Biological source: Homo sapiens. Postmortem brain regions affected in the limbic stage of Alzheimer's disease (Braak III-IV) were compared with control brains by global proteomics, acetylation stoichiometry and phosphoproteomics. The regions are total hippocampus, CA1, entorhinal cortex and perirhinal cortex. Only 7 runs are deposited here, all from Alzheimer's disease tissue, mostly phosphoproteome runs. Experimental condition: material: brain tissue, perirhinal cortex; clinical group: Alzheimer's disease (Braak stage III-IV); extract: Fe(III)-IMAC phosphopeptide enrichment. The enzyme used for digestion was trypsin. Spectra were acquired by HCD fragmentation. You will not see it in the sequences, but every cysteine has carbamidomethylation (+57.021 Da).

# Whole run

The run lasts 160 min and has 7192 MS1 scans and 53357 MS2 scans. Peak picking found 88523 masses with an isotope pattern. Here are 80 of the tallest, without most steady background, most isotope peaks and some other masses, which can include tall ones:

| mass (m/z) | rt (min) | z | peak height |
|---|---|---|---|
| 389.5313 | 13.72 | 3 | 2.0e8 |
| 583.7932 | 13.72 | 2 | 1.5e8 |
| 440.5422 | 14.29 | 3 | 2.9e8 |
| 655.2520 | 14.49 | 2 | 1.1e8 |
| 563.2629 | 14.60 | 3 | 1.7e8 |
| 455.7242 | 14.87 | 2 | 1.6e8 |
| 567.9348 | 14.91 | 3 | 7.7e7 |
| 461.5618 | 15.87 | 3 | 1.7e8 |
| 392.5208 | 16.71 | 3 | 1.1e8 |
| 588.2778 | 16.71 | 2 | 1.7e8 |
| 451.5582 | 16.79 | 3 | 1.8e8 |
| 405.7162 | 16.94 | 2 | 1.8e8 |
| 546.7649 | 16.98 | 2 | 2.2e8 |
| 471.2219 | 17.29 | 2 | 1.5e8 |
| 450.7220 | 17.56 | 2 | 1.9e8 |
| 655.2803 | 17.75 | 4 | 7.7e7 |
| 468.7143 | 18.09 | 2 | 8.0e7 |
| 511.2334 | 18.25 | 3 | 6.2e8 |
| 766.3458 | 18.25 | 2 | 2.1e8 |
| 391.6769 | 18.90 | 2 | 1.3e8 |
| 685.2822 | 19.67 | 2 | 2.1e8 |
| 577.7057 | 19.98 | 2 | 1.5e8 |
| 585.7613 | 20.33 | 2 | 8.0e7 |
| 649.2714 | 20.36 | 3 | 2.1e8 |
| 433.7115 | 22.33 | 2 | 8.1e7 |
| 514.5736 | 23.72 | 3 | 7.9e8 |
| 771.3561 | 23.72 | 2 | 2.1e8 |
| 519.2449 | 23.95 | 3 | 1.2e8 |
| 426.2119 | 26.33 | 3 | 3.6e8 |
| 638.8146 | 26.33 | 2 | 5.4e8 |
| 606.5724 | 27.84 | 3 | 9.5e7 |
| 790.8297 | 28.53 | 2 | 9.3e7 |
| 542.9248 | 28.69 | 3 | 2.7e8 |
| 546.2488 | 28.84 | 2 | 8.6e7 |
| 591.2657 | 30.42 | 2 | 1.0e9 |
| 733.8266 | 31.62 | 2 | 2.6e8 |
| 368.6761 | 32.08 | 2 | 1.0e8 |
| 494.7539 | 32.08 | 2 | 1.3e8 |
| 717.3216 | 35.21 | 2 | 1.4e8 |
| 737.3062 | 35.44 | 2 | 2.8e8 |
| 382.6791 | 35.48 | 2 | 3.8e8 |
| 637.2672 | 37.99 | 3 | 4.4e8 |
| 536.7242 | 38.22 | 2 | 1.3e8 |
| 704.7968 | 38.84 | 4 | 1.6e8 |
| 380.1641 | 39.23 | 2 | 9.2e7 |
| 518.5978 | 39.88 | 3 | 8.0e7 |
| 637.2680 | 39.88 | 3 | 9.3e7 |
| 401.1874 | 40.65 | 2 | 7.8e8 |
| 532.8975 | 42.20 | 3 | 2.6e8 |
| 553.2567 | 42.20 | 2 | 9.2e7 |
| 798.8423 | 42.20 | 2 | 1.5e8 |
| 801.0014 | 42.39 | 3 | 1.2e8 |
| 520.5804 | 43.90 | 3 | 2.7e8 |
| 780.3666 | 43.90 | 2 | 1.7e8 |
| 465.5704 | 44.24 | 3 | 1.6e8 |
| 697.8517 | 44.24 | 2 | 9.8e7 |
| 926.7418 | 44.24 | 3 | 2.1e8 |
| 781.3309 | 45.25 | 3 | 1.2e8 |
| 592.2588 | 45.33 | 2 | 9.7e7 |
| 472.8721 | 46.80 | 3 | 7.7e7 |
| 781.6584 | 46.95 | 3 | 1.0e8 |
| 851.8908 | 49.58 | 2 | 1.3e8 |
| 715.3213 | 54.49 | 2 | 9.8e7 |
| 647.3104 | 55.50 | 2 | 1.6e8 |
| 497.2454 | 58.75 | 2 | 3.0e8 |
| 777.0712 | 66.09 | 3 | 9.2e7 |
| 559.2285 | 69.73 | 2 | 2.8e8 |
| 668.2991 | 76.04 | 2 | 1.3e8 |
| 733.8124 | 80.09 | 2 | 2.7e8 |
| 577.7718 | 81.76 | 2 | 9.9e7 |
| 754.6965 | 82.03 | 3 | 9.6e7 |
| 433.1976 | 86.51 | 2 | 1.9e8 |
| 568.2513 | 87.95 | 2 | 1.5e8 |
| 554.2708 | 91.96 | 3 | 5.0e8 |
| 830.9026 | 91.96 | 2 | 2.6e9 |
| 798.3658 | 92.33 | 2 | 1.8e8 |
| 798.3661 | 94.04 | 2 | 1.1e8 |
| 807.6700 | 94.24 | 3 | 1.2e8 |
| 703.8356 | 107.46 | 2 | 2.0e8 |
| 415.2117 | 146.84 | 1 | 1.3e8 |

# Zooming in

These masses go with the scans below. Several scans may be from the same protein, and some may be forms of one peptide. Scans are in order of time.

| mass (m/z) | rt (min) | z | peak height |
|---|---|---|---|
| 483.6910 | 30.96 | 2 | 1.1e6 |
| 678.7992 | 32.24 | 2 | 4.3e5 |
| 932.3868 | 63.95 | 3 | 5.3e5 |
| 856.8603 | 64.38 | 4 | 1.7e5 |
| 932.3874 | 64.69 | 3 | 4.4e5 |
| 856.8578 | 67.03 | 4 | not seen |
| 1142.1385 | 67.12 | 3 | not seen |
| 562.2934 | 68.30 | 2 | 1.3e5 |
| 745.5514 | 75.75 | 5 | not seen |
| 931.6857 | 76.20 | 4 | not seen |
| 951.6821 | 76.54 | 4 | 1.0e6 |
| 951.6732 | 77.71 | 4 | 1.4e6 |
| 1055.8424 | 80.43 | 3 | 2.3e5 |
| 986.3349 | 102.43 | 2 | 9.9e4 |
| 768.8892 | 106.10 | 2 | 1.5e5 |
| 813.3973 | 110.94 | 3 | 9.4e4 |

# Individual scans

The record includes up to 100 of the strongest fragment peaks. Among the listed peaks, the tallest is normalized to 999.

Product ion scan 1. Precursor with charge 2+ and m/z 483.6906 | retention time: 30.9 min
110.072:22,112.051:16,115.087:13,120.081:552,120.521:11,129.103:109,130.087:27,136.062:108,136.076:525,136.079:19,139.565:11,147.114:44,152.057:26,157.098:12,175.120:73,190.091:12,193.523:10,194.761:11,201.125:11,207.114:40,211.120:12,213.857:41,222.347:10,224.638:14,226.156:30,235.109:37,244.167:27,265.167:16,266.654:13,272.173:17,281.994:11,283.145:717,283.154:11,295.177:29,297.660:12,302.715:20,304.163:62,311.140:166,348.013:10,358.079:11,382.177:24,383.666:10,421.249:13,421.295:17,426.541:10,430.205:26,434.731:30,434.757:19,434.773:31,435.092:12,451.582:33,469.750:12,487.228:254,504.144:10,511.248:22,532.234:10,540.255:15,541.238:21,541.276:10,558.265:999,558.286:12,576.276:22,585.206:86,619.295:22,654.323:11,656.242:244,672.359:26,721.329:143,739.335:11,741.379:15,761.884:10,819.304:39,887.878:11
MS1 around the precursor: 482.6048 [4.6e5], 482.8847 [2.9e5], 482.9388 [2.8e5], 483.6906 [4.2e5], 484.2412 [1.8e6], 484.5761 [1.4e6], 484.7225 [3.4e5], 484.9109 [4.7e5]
Ranking:
* FYAGGS[+79.9663]ER | high, 99%
Ions assigned: y1 (175.120); y2 (304.163); y5 (585.206); y6 (656.242); y7 (819.304); b2 (311.140); b3 (382.177); y4-98 (430.205); y5-98 (487.228); y6-98 (558.265); y7-98 (721.329); a2 (283.145); internal YA-28 (207.114); internal YA (235.109); immonium F (120.081); immonium Y (136.076)

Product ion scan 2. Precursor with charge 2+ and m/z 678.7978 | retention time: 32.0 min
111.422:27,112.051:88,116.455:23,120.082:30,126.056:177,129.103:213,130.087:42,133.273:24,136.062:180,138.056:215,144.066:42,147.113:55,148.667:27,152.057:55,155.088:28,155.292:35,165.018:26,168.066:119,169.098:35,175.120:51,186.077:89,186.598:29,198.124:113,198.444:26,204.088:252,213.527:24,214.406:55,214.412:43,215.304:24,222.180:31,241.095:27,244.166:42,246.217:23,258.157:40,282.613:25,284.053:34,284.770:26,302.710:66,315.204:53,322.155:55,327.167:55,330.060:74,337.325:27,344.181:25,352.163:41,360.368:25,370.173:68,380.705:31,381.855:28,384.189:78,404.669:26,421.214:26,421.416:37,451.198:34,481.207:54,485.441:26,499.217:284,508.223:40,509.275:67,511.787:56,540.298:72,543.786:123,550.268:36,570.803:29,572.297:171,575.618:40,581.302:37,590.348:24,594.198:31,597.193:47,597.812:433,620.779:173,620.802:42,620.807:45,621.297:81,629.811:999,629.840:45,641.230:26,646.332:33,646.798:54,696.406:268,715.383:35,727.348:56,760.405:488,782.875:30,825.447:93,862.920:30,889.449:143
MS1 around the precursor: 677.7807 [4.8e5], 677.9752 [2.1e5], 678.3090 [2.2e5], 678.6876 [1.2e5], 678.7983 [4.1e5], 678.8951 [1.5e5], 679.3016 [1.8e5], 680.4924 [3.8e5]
Ranking:
* DGS[+79.9663]KEPIVEM[+15.9949]R | high, 99%
Ions assigned: y1 (175.120); y2 (322.155); y3 (451.198); y4 (550.268); y6 (760.405); y6(2+) (380.705); y7 (889.449); y8(2+) (509.275); b5 (597.193); y2-64 (258.157); y6-64 (696.406); y7-64 (825.447); y9-98(2+) (543.786); y10-98(2+) (572.297); b4-98 (370.173); b5-98 (499.217); parent-98(2+) (629.811); parent-64(2+) (646.798)

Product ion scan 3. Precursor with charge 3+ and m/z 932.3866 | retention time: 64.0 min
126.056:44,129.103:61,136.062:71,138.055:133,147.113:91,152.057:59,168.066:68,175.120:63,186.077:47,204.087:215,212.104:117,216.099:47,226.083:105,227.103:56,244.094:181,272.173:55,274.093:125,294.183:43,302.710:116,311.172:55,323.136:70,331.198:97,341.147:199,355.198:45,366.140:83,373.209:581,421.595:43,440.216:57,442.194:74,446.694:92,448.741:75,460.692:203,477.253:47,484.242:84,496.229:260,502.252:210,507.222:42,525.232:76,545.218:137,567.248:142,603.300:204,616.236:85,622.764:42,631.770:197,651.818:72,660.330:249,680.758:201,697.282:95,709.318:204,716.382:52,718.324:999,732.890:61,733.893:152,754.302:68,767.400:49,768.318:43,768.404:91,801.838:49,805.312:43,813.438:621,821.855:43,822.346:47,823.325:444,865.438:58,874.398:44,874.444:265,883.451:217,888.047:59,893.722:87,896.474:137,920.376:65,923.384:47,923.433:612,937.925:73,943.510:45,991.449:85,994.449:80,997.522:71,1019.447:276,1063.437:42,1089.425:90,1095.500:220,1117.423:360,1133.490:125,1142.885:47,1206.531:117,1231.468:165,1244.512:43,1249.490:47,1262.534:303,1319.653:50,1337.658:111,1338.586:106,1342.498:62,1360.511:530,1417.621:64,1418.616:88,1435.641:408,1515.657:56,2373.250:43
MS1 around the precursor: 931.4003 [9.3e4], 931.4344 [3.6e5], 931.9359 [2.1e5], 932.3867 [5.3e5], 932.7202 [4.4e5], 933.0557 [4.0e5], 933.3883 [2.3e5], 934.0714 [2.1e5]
Ranking:
* VT[+79.9663]N[+0.9840]HEDGSPVNEPNETT[+79.9663]PLTEPEK | fairly high, 90%
Ions assigned: y1 (147.113); y3 (373.209); y4 (502.252); y5 (603.300); y6 (716.382); y7 (813.438); y8 (994.449); y9 (1095.500); y11 (1338.586); y12 (1435.641); y12(2+) (718.324); y16(2+) (937.925); b10 (1117.423); b11 (1231.468); b11(2+) (616.236); b12 (1360.511); b12(2+) (680.758); y1-18 (129.103); y3-18 (355.198); y4-18 (484.242); y8-98 (896.474); y8-98(2+) (448.741); y9-98 (997.522); y10-18 (1206.531); y12-98 (1337.658); y12-18 (1417.621); y12-17 (1418.616); y12-18(2+) (709.318); b8-98 (823.325); b9-98 (920.376); b9-98(2+) (460.692); b10-98 (1019.447); b11-98 (1133.490); b11-98(2+) (567.248); b12-98 (1262.534); b12-18 (1342.498); b12-98(2+) (631.770); b15-98(2+) (801.838); a10 (1089.425); internal PN (212.104); internal NE-28 (216.099); internal NE-18 (226.083); internal EP (227.103); internal NE (244.094); internal PVN (311.172); internal NEP-18 (323.136); internal NEP (341.147); internal PVNE (440.216); internal PNET (442.194)

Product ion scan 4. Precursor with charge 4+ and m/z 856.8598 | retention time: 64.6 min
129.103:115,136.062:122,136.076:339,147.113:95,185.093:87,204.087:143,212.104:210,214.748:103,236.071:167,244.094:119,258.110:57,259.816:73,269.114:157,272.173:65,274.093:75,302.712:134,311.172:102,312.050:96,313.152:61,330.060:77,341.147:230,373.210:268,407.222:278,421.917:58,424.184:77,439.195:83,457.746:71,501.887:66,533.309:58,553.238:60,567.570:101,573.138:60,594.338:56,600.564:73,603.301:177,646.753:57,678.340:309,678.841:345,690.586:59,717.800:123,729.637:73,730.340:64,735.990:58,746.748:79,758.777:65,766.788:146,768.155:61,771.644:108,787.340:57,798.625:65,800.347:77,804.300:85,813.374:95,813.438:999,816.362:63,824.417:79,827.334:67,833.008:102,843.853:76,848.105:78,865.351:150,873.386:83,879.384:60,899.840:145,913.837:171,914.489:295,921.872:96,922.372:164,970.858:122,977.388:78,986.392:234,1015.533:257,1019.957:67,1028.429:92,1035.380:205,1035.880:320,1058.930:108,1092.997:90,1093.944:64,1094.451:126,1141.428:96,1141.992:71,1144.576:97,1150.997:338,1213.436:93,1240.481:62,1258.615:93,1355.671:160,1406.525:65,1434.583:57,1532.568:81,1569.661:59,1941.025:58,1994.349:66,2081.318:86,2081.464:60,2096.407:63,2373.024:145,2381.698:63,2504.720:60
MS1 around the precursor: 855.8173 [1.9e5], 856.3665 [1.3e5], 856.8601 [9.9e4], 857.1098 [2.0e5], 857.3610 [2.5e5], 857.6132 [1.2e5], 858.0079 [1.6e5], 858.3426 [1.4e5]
Against scan 3, the neutral mass is about 629.27 Da heavier. The peaks in common include that scan's y1, y3, y5 and y7.
Ranking:
* TEDERVT[+79.9663]NHEDGS[+79.9663]PVNEPNETTPLTEPEK | fairly high, 85%
* T[+79.9663]EDERVTNHEDGS[+79.9663]PVNEPNETTPLTEPEK | very low, 15%
These differ only in where the modification sits.
Ions assigned (first sequence): y1 (147.113); y3 (373.210); y5 (603.301); y7 (813.438); y7(2+) (407.222); y8 (914.489); y8(2+) (457.746); y9 (1015.533); y10 (1144.576); y11 (1258.615); y12 (1355.671); y12(2+) (678.340); b6 (730.340); b11 (1406.525); b15(2+) (913.837); b16(2+) (970.858); b17(2+) (1035.380); b17(3+) (690.586); y1-18 (129.103); b7-98 (813.374); b13-98 (1532.568); b13-98(2+) (766.788); b16-98(2+) (921.872); b17-98(2+) (986.392); internal PVN (311.172); internal NEP (341.147); y12(2+) M+1 (678.841); b16-98(2+) M+1 (922.372); b17(2+) M+1 (1035.880)

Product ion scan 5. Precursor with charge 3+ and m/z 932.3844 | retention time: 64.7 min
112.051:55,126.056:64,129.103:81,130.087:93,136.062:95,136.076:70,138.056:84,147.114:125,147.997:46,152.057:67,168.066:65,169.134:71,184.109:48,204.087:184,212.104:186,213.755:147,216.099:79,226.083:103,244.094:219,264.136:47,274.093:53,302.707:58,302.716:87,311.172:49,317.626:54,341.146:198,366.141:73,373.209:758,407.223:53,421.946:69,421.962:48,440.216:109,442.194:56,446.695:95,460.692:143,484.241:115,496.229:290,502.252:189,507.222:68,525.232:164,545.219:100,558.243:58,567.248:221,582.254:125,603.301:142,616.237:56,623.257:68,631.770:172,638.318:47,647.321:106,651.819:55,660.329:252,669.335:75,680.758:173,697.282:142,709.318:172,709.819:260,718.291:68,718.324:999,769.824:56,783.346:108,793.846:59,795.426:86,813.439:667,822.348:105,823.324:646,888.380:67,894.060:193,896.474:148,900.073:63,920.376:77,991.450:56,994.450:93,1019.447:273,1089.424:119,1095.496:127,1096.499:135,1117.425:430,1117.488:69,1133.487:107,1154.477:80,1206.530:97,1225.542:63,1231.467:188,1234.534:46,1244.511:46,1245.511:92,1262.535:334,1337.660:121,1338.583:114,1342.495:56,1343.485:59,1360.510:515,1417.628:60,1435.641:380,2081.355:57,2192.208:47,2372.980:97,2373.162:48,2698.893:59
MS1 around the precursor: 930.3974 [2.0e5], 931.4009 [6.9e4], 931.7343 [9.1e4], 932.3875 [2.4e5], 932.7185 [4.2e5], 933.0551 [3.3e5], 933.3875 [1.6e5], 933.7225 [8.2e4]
The same precursor as scan 3. Recurring here: scan 3's y4, y5, y7, y8, y9, y11, y12 and y12(2+).
Ranking:
* VT[+79.9663]N[+0.9840]HEDGSPVNEPNETT[+79.9663]PLTEPEK | fairly high, 90%
Ions assigned: y1 (147.114); y3 (373.209); y4 (502.252); y5 (603.301); y7 (813.439); y7(2+) (407.223); y8 (994.450); y9 (1095.496); y11 (1338.583); y12 (1435.641); y12(2+) (718.324); b10 (1117.425); b11 (1231.467); b11(2+) (616.237); b12 (1360.510); b12(2+) (680.758); y1-18 (129.103); y1-17 (130.087); y4-18 (484.241); y7-18 (795.426); y8-98 (896.474); y10-18 (1206.530); y12-98 (1337.660); y12-18 (1417.628); y12-98(2+) (669.335); y12-18(2+) (709.318); b8-98 (823.324); b9-98 (920.376); b9-98(2+) (460.692); b10-98 (1019.447); b11-98 (1133.487); b11-98(2+) (567.248); b12-98 (1262.535); b12-18 (1342.495); b12-17 (1343.485); b12-98(2+) (631.770); a10 (1089.424); internal PN-28 (184.109); internal PN (212.104); internal NE-28 (216.099); internal NE-18 (226.083); internal NE (244.094); internal PVN (311.172); internal NEP (341.146); internal PVNE (440.216); internal PNET (442.194); y12-18(2+) M+1 (709.819); y9 M+1 (1096.499)

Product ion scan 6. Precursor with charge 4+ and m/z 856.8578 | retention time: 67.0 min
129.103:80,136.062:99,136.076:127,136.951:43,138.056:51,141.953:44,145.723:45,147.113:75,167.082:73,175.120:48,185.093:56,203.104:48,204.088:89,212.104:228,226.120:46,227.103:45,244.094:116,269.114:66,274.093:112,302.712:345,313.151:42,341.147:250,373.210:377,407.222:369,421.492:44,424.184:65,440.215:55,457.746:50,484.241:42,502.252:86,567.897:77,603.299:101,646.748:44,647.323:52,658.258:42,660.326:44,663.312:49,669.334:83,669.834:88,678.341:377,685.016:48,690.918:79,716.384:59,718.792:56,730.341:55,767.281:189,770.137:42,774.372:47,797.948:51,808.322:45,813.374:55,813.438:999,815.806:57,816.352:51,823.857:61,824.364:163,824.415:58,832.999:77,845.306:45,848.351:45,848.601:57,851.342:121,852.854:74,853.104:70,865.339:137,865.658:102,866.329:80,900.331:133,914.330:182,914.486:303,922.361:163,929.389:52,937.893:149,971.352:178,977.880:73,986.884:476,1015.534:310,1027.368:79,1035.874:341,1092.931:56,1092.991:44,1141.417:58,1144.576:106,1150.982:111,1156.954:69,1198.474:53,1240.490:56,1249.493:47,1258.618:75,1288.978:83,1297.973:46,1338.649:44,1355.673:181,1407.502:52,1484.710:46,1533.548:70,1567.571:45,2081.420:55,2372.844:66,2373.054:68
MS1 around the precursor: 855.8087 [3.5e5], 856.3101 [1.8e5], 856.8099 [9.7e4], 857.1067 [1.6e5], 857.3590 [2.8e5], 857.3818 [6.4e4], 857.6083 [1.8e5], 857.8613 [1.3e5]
The same precursor as scan 4, but 2 min later. A modification may sit on another residue here, which would move the fragments between the two sites. Recurring here: that scan's y7(2+), y8, y8(2+), y9, y10, y11, y12 and y12(2+).
Ranking:
* T[+79.9663]EDERVTNHEDGS[+79.9663]PVNEPNETTPLTEPEK | low, 55%
* TEDERVT[+79.9663]NHEDGS[+79.9663]PVNEPNETTPLTEPEK | very low, 30%
These differ only in where the modification sits.
Ions assigned (first sequence): y1 (147.113); y3 (373.210); y4 (502.252); y5 (603.299); y6 (716.384); y7 (813.438); y7(2+) (407.222); y8 (914.486); y8(2+) (457.746); y9 (1015.534); y10 (1144.576); y11 (1258.618); y12 (1355.673); y12(2+) (678.341); y13 (1484.710); y1-18 (129.103); y4-18 (484.241); y12-17 (1338.649); y12-18(2+) (669.334); b7-98 (813.374); internal NEP (341.147); internal PVNE (440.215); y12-18(2+) M+1 (669.834)

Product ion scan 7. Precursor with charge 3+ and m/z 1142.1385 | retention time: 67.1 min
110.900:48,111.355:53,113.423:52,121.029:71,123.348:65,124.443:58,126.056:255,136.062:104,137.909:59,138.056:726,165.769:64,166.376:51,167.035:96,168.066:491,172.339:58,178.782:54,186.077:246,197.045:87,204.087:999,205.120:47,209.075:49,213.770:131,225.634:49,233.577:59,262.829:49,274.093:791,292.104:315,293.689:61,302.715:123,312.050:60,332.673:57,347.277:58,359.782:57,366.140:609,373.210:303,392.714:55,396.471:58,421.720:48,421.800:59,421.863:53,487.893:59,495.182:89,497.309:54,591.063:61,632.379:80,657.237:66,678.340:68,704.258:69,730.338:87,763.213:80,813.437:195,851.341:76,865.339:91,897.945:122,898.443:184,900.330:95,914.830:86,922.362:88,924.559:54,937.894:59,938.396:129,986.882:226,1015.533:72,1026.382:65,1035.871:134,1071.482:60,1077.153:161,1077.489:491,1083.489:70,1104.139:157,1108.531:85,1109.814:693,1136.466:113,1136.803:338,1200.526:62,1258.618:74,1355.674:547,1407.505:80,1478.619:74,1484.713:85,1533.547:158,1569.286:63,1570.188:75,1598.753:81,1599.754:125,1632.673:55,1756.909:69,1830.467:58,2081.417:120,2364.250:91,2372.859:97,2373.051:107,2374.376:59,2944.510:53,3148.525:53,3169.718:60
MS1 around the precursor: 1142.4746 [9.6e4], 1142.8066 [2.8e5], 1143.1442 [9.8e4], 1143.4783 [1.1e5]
Same neutral mass as scan 4, at another charge, but 3 min later. A modification may sit on another residue here, which would move the fragments between the two sites. Shared peaks include scan 4's y3, y7, y9, y11, y12 and y12(2+).
Ranking:
* T[+79.9663]EDERVTNHEDGS[+79.9663]PVNEPNETTPLTEPEK | medium, 75%
* T[+79.9663]EDERVT[+79.9663]NHEDGSPVNEPNETTPLTEPEK | very low, 10%
* something unlisted | very low, 15%
These differ only in where the modification sits.
Ions assigned (first sequence): y3 (373.210); y7 (813.437); y9 (1015.533); y11 (1258.618); y12 (1355.674); y12(2+) (678.340); y13 (1484.713); y14 (1598.753); y16(2+) (897.945); y21(2+) (1200.526); b17-18(2+) (1026.382); parent-17(3+) (1136.466); y16(2+) M+1 (898.443); parent-17(3+) M+1 (1136.803); y14 M+1 (1599.754)

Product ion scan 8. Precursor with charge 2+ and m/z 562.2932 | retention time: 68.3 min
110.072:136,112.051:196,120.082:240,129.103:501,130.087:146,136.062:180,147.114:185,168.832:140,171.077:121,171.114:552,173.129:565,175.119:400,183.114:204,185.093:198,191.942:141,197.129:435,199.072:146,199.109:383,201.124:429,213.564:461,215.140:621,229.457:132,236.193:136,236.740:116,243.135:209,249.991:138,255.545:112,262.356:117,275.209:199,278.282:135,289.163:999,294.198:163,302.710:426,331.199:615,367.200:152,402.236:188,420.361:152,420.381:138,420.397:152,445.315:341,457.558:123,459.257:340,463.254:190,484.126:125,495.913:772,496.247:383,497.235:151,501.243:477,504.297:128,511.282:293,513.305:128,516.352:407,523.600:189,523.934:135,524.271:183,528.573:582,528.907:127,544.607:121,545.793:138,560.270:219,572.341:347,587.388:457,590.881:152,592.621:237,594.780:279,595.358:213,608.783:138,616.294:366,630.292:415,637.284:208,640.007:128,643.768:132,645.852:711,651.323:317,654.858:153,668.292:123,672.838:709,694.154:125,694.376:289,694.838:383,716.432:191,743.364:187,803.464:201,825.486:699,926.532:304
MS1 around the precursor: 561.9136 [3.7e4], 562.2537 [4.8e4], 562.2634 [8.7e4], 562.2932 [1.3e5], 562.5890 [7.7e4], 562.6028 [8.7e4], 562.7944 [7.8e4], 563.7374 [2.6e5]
Ranking:
* VTAS[+79.9663]LLGAPSK | high, 99%
Ions assigned: y1 (147.114); y3 (331.199); y4 (402.236); y5 (459.257); y6 (572.341); b2 (201.124); y1-18 (129.103); y1-17 (130.087); y9-98 (825.486); y10-98 (926.532); b2-18 (183.114); a2 (173.129); parent-98(2+) (513.305)

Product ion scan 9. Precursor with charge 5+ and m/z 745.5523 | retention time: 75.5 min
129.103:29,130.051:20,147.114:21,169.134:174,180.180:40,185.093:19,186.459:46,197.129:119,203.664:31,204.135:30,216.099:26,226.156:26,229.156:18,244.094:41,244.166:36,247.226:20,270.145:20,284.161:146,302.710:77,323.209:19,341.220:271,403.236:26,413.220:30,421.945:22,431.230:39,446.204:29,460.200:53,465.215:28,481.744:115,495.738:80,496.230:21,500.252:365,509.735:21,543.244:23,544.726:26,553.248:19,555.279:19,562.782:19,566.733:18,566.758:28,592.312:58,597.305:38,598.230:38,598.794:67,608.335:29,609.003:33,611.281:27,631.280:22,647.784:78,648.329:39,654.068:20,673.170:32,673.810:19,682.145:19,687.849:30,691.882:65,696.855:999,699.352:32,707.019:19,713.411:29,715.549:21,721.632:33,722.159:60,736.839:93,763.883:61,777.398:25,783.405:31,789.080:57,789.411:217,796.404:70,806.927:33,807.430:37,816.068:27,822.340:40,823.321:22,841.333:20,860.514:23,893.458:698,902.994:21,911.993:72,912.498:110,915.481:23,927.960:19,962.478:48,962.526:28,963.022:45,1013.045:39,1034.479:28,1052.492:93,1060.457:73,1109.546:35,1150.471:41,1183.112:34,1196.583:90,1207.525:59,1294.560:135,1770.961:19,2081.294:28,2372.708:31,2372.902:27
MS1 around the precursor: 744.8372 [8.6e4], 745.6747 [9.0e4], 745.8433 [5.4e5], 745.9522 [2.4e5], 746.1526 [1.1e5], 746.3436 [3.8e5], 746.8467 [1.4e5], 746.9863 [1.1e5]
Ranking:
* VTNHEDGS[+79.9663]PVNEPNETTPLTEPEKLPLKEEDGK | fairly high, 85%
* something unlisted | very low, 15%
Ions assigned: y1 (147.114); y2 (204.135); y8 (915.481); y12(2+) (691.882); y14(2+) (806.927); y16(2+) (911.993); y16(3+) (608.335); y17(2+) (962.526); y18(2+) (1013.045); y21(2+) (1183.112); y21(3+) (789.080); y1-18 (129.103); y16-18(2+) (902.994); b8-98 (822.340); b9-98(2+) (460.200); b10-98(2+) (509.735); b11-98(2+) (566.758); b12-98(2+) (631.280); b15-18(2+) (841.333); y14(2+) M+1 (807.430); y16(2+) M+1 (912.498); y17(2+) M+1 (963.022)

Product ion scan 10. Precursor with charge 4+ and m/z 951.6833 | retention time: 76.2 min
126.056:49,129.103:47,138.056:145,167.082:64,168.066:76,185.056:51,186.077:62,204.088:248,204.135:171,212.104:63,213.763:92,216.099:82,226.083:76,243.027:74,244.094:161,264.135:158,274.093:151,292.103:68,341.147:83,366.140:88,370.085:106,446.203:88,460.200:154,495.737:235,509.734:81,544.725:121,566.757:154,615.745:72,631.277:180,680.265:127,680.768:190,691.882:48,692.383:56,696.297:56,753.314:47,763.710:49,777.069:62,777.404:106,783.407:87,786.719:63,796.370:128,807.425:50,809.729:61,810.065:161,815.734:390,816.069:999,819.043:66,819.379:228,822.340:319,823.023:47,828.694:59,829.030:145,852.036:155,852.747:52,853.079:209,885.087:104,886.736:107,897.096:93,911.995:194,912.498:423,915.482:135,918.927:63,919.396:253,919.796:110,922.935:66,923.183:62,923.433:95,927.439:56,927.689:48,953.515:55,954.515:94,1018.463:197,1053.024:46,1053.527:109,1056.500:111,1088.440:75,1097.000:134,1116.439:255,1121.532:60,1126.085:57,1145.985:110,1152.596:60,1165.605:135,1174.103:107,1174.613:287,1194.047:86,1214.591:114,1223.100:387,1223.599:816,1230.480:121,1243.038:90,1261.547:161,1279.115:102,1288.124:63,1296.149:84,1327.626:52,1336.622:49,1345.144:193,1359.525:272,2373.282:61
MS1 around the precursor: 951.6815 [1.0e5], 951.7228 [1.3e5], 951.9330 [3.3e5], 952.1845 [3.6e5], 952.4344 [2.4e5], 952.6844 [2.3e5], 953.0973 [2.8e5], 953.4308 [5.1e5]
Relative to scan 9, this peptide measures about 79.98 Da heavier. Shared peaks include scan 9's y2, y8, y12(2+) and y16(2+). Shifted by that mass, divided by the ion's charge: that scan's y18(2+) to 1053.024, y21(2+) to 1223.100, y21(3+) to 815.734.
Ranking:
* VTNHEDGS[+79.9663]PVNEPNETT[+79.9663]PLTEPEKLPLKEEDGK | fairly high, 85%
* something unlisted | very low, 15%
Ions assigned: y2 (204.135); y8 (915.482); y12(2+) (691.882); y16(2+) (911.995); y18(2+) (1053.024); y21(2+) (1223.100); y21(3+) (815.734); b6 (696.297); b7 (753.314); b10 (1116.439); b11 (1230.480); b11(2+) (615.745); b12 (1359.525); b12(2+) (680.265); y1-18 (129.103); y17-98(2+) (953.515); y21-98(2+) (1174.103); y21-17(2+) (1214.591); y22-17(2+) (1279.115); b8-98 (822.340); b9-98 (919.396); b9-98(2+) (460.200); b10-98 (1018.463); b10-98(2+) (509.734); b11-98(2+) (566.757); b12-98 (1261.547); b12-98(2+) (631.277); a10 (1088.440); internal NEP (341.147); b12(2+) M+1 (680.768); y12(2+) M+1 (692.383); y21(3+) M+1 (816.069); y18(2+) M+1 (1053.527); y21-98(2+) M+1 (1174.613); y21(2+) M+1 (1223.599)

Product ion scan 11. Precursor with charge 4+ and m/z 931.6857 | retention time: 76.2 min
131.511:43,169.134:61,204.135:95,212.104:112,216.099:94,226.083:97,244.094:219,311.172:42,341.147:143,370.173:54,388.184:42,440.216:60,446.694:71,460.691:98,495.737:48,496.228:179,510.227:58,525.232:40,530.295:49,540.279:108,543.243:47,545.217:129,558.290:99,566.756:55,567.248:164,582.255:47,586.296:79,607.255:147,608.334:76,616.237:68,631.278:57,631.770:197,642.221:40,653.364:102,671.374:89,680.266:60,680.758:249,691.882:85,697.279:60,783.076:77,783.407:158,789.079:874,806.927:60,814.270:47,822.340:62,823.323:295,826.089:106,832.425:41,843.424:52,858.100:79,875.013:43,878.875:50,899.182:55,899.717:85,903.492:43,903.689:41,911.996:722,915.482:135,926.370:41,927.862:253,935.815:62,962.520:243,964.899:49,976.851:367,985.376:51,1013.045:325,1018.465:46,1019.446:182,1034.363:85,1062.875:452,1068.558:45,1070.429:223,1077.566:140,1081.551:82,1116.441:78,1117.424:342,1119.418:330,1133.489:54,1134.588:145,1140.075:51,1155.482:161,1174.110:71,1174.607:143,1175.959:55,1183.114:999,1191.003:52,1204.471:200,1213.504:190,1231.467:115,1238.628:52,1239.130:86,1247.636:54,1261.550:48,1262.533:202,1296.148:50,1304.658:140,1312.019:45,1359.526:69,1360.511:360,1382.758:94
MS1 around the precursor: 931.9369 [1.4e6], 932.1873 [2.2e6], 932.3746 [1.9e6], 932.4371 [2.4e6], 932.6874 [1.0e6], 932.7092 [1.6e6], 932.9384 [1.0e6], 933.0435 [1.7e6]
The same neutral mass as scan 9, at another charge. The peaks in common include that scan's y12(2+), y14(2+), y16(2+), y16(3+), y17(2+), y18(2+), y21(2+) and y21(3+).
Ranking:
* VTNHEDGS[+79.9663]PVNEPNETTPLTEPEKLPLKEEDGK | medium, 80%
* VT[+79.9663]NHEDGSPVNEPNETTPLTEPEKLPLKEEDGK | very low, 5%
These differ only in where the modification sits.
Ions assigned (first sequence): y2 (204.135); y8 (915.482); y12 (1382.758); y12(2+) (691.882); y14(2+) (806.927); y16(2+) (911.996); y16(3+) (608.334); y17(2+) (962.520); y18(2+) (1013.045); y19(2+) (1077.566); y20(2+) (1134.588); y21(2+) (1183.114); y21(3+) (789.079); y22(2+) (1247.636); y23(2+) (1304.658); b10 (1116.441); b12 (1359.526); b12(2+) (680.266); y16-17(2+) (903.492); y19-18(2+) (1068.558); y21-18(2+) (1174.110); y21-17(2+) (1174.607); y22-18(2+) (1238.628); y22-17(2+) (1239.130); y23-17(2+) (1296.148); b8-98 (822.340); b10-98 (1018.465); b11-98(2+) (566.756); b12-98 (1261.550); b12-98(2+) (631.278); internal PVN (311.172); internal NEP (341.147); internal PVNE (440.216); internal PNETT (543.243)

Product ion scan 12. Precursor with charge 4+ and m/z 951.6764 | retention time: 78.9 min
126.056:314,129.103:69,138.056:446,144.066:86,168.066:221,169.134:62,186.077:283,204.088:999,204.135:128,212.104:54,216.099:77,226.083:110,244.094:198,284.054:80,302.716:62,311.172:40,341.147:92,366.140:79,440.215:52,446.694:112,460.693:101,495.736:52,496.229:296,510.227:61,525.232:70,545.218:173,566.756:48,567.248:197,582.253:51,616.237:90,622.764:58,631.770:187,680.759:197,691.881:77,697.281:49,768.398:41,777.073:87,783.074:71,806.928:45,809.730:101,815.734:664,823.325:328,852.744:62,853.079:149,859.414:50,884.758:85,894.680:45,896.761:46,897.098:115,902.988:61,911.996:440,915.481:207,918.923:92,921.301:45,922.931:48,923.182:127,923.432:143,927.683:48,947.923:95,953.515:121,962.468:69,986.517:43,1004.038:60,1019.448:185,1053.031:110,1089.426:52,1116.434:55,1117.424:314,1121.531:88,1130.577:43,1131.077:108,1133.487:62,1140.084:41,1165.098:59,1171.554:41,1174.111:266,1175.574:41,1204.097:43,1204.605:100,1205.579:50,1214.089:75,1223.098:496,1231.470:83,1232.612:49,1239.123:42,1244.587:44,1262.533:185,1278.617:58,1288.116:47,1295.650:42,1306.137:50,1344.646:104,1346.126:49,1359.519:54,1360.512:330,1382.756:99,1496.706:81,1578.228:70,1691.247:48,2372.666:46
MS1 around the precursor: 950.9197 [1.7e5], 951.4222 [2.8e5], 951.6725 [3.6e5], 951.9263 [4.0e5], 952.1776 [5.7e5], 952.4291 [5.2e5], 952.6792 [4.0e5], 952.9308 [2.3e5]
The same precursor as scan 10, but 3 min later. Recurring here: that scan's b12, y2, y8, y12(2+), y16(2+), y18(2+), y21(2+) and y21(3+).
Ranking:
* VTNHEDGS[+79.9663]PVNEPNETT[+79.9663]PLTEPEKLPLKEEDGK | medium, 80%
* VT[+79.9663]NHEDGSPVNEPNETT[+79.9663]PLTEPEKLPLKEEDGK | very low, 5%
These differ only in where the modification sits.
Ions assigned (first sequence): y2 (204.135); y8 (915.481); y12 (1382.756); y12(2+) (691.881); y14(2+) (806.928); y16(2+) (911.996); y18(2+) (1053.031); y21(2+) (1223.098); y21(3+) (815.734); y23(2+) (1344.646); y23(3+) (896.761); b10 (1116.434); b12 (1359.519); y1-18 (129.103); y16-18(2+) (902.988); y17-98(2+) (953.515); y18-98(2+) (1004.038); y21-98(2+) (1174.111); y21-18(2+) (1214.089); y22-18(2+) (1278.617); y23-98(2+) (1295.650); b11-98(2+) (566.756); internal PVN (311.172); internal NEP (341.147); internal PVNE (440.215); y23(3+) M+1 (897.098)

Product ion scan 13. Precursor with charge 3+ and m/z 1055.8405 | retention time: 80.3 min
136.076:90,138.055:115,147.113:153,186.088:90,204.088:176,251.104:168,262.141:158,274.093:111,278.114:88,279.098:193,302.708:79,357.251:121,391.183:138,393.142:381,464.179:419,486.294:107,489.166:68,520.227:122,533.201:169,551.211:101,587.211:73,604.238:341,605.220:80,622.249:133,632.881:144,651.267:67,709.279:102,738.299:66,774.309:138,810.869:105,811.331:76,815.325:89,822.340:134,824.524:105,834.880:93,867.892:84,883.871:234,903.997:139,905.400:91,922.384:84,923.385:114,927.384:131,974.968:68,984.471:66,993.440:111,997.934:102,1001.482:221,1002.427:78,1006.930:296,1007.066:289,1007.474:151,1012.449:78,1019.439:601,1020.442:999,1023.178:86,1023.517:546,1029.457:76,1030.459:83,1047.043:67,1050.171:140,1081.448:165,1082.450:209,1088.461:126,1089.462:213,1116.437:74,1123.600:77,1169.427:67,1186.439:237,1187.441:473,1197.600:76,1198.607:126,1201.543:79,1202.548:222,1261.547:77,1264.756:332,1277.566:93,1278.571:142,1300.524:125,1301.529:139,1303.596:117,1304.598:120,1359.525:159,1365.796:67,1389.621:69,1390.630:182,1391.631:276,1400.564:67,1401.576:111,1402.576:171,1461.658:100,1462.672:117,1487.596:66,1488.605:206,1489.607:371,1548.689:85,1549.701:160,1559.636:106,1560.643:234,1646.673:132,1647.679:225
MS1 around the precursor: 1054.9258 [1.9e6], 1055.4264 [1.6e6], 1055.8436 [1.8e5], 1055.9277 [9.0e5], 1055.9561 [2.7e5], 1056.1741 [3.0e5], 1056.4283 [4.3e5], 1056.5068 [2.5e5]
Against scan 9, the neutral mass is about 558.23 Da lighter. Recurring here: that scan's y1. Moved by the same mass, divided by the ion's charge: scan 9's y8 to 357.251 (y3 here), y16(2+) to 632.881 (y11(2+) here), y21(2+) to 903.997 (y16(2+) here).
Ranking:
* VTNHEDGS[+79.9663]PVNEPNETTPLTEPEKLPLK | medium, 75%
* VT[+79.9663]NHEDGSPVNEPNETTPLTEPEKLPLK | very low, 15%
These differ only in where the modification sits.
Ions assigned (first sequence): y1 (147.113); y3 (357.251); y7 (824.524); y11 (1264.756); y11(2+) (632.881); y12 (1365.796); y16(2+) (903.997); y20(2+) (1123.600); b10 (1116.437); b12 (1359.525); b8-98 (822.340); b12-98 (1261.547); b19-98(2+) (1007.474); parent-98(3+) (1023.178); parent-17(3+) (1050.171)

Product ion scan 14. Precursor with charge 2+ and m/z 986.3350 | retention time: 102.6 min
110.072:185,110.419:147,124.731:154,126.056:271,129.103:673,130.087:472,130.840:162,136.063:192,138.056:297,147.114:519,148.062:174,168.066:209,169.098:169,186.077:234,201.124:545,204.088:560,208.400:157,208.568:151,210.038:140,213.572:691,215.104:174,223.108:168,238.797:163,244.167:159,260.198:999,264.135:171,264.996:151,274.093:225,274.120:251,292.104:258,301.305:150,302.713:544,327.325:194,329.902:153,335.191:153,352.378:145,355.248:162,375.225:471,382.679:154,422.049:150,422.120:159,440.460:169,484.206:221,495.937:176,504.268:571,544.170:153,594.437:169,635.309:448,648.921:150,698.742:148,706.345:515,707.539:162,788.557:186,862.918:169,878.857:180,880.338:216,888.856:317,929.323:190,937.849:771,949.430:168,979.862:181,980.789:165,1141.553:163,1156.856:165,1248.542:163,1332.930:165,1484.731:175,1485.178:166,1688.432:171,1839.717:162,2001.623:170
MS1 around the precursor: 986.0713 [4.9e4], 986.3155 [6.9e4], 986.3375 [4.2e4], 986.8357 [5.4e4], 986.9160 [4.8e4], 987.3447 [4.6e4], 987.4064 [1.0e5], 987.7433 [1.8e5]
Ranking: unassigned

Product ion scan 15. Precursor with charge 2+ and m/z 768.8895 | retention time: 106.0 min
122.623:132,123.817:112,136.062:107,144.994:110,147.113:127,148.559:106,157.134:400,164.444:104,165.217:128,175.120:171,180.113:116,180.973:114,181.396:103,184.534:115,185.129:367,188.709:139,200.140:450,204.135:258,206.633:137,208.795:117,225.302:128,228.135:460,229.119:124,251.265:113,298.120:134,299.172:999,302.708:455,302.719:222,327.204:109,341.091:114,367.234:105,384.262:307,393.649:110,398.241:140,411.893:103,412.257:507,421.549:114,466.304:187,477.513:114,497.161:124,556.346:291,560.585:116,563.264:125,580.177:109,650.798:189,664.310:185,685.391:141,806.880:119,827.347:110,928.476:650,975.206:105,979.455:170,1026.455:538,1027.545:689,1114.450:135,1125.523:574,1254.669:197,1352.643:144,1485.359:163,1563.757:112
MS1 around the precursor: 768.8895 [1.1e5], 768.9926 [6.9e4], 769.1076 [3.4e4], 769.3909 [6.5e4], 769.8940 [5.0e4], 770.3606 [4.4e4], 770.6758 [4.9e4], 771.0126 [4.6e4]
Ranking:
* ALNIVDQEGS[+79.9663]LLGK | high, 99%
Ions assigned: y1 (147.113); y2 (204.135); y9 (1026.455); y10 (1125.523); y10(2+) (563.264); y12 (1352.643); b2 (185.129); b3 (299.172); b4 (412.257); y6-98 (556.346); y7-98 (685.391); y9-98 (928.476); y10-98 (1027.545); y12-98 (1254.669); a2 (157.134); a4 (384.262); internal LN-28 (200.140); internal LN (228.135); internal NIV (327.204)

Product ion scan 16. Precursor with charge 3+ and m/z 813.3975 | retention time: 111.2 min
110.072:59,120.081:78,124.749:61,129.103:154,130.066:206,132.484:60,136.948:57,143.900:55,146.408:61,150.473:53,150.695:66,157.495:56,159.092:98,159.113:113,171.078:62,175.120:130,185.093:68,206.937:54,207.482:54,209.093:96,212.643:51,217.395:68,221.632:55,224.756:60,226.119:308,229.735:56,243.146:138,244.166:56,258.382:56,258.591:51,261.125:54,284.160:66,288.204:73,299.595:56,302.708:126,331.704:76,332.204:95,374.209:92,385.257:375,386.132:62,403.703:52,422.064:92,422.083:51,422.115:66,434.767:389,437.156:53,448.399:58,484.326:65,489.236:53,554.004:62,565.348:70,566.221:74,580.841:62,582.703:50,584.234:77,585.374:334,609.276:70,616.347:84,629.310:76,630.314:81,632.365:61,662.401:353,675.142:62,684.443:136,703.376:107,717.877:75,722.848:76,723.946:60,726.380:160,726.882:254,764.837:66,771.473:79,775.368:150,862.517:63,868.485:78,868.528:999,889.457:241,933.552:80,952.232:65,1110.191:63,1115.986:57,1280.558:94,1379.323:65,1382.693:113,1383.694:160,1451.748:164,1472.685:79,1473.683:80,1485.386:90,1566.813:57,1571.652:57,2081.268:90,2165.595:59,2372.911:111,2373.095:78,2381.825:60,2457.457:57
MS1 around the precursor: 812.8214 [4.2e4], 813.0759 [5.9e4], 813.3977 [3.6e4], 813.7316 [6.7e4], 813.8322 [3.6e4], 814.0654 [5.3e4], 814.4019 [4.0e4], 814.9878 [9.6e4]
Ranking:
* NKPYISWPSS[+79.9663]GGSEPSVTVPLR | low, 45%
* NKPYISWPS[+79.9663]SGGSEPSVTVPLR | very low, 35%
* NKPYISWPSSGGS[+79.9663]EPSVTVPLR | very low, 20%
These differ only in where the modification sits.
Ions assigned (first sequence): y1 (175.120); y2 (288.204); y3 (385.257); y4 (484.326); y5 (585.374); y6 (684.443); y7 (771.473); y8 (868.528); y8(2+) (434.767); y15(2+) (775.368); b2 (243.146); b5 (616.347); b6 (703.376); b7 (889.457); y15-98 (1451.748); y15-98(2+) (726.380); b2-17 (226.119); b14-98 (1472.685); internal PS (185.093); internal PY (261.125); internal PSV (284.160); internal PYI (374.209); immonium W (159.092); y15-98(2+) M+1 (726.882); b14-98 M+1 (1473.683)

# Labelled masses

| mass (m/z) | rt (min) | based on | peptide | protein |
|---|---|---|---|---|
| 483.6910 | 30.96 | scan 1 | FYAGGS[+79.9663]ER | NSFL1C |
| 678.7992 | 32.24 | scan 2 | DGS[+79.9663]KEPIVEM[+15.9949]R | NCAM2 |
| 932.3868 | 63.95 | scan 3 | VT[+79.9663]N[+0.9840]HEDGSPVNEPNETT[+79.9663]PLTEPEK | NCAM2 |
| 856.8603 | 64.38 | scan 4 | TEDERVT[+79.9663]NHEDGS[+79.9663]PVNEPNETTPLTEPEK (site uncertain) | NCAM2 |
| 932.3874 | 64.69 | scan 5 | VT[+79.9663]N[+0.9840]HEDGSPVNEPNETT[+79.9663]PLTEPEK | NCAM2 |
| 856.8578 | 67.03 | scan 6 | T[+79.9663]EDERVTNHEDGS[+79.9663]PVNEPNETTPLTEPEK (site uncertain) | NCAM2 |
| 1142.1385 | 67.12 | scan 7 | T[+79.9663]EDERVTNHEDGS[+79.9663]PVNEPNETTPLTEPEK (site uncertain) | NCAM2 |
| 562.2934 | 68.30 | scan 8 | VTAS[+79.9663]LLGAPSK | CDC42BPB |
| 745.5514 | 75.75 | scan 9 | VTNHEDGS[+79.9663]PVNEPNETTPLTEPEKLPLKEEDGK | NCAM2 |
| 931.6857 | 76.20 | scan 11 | VTNHEDGS[+79.9663]PVNEPNETTPLTEPEKLPLKEEDGK (site uncertain) | NCAM2 |
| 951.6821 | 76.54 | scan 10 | VTNHEDGS[+79.9663]PVNEPNETT[+79.9663]PLTEPEKLPLKEEDGK | NCAM2 |
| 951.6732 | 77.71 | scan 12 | VTNHEDGS[+79.9663]PVNEPNETT[+79.9663]PLTEPEKLPLKEEDGK (site uncertain) | NCAM2 |
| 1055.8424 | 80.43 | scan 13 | VTNHEDGS[+79.9663]PVNEPNETTPLTEPEKLPLK (site uncertain) | NCAM2 |
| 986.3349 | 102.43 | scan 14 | unknown | - |
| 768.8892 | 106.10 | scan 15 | ALNIVDQEGS[+79.9663]LLGK | SUGP2 |
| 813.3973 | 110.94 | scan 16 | NKPYISWPSS[+79.9663]GGSEPSVTVPLR (site uncertain) | CDC42BPB |

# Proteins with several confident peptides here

- Scans 2, 3, 4, 5, 6, 7, 9, 10, 11, 12 and 13: 5 peptides of Neural cell adhesion molecule 2 (NCAM2, O15394). These scans cover residues 763-811 of its 837 residues.
- Scans 8 and 16: 2 peptides of Serine/threonine-protein kinase MRCK beta (CDC42BPB, Q9Y5S2). These scans cover residues 1178-1188 and 1635-1656 of its 1711 residues.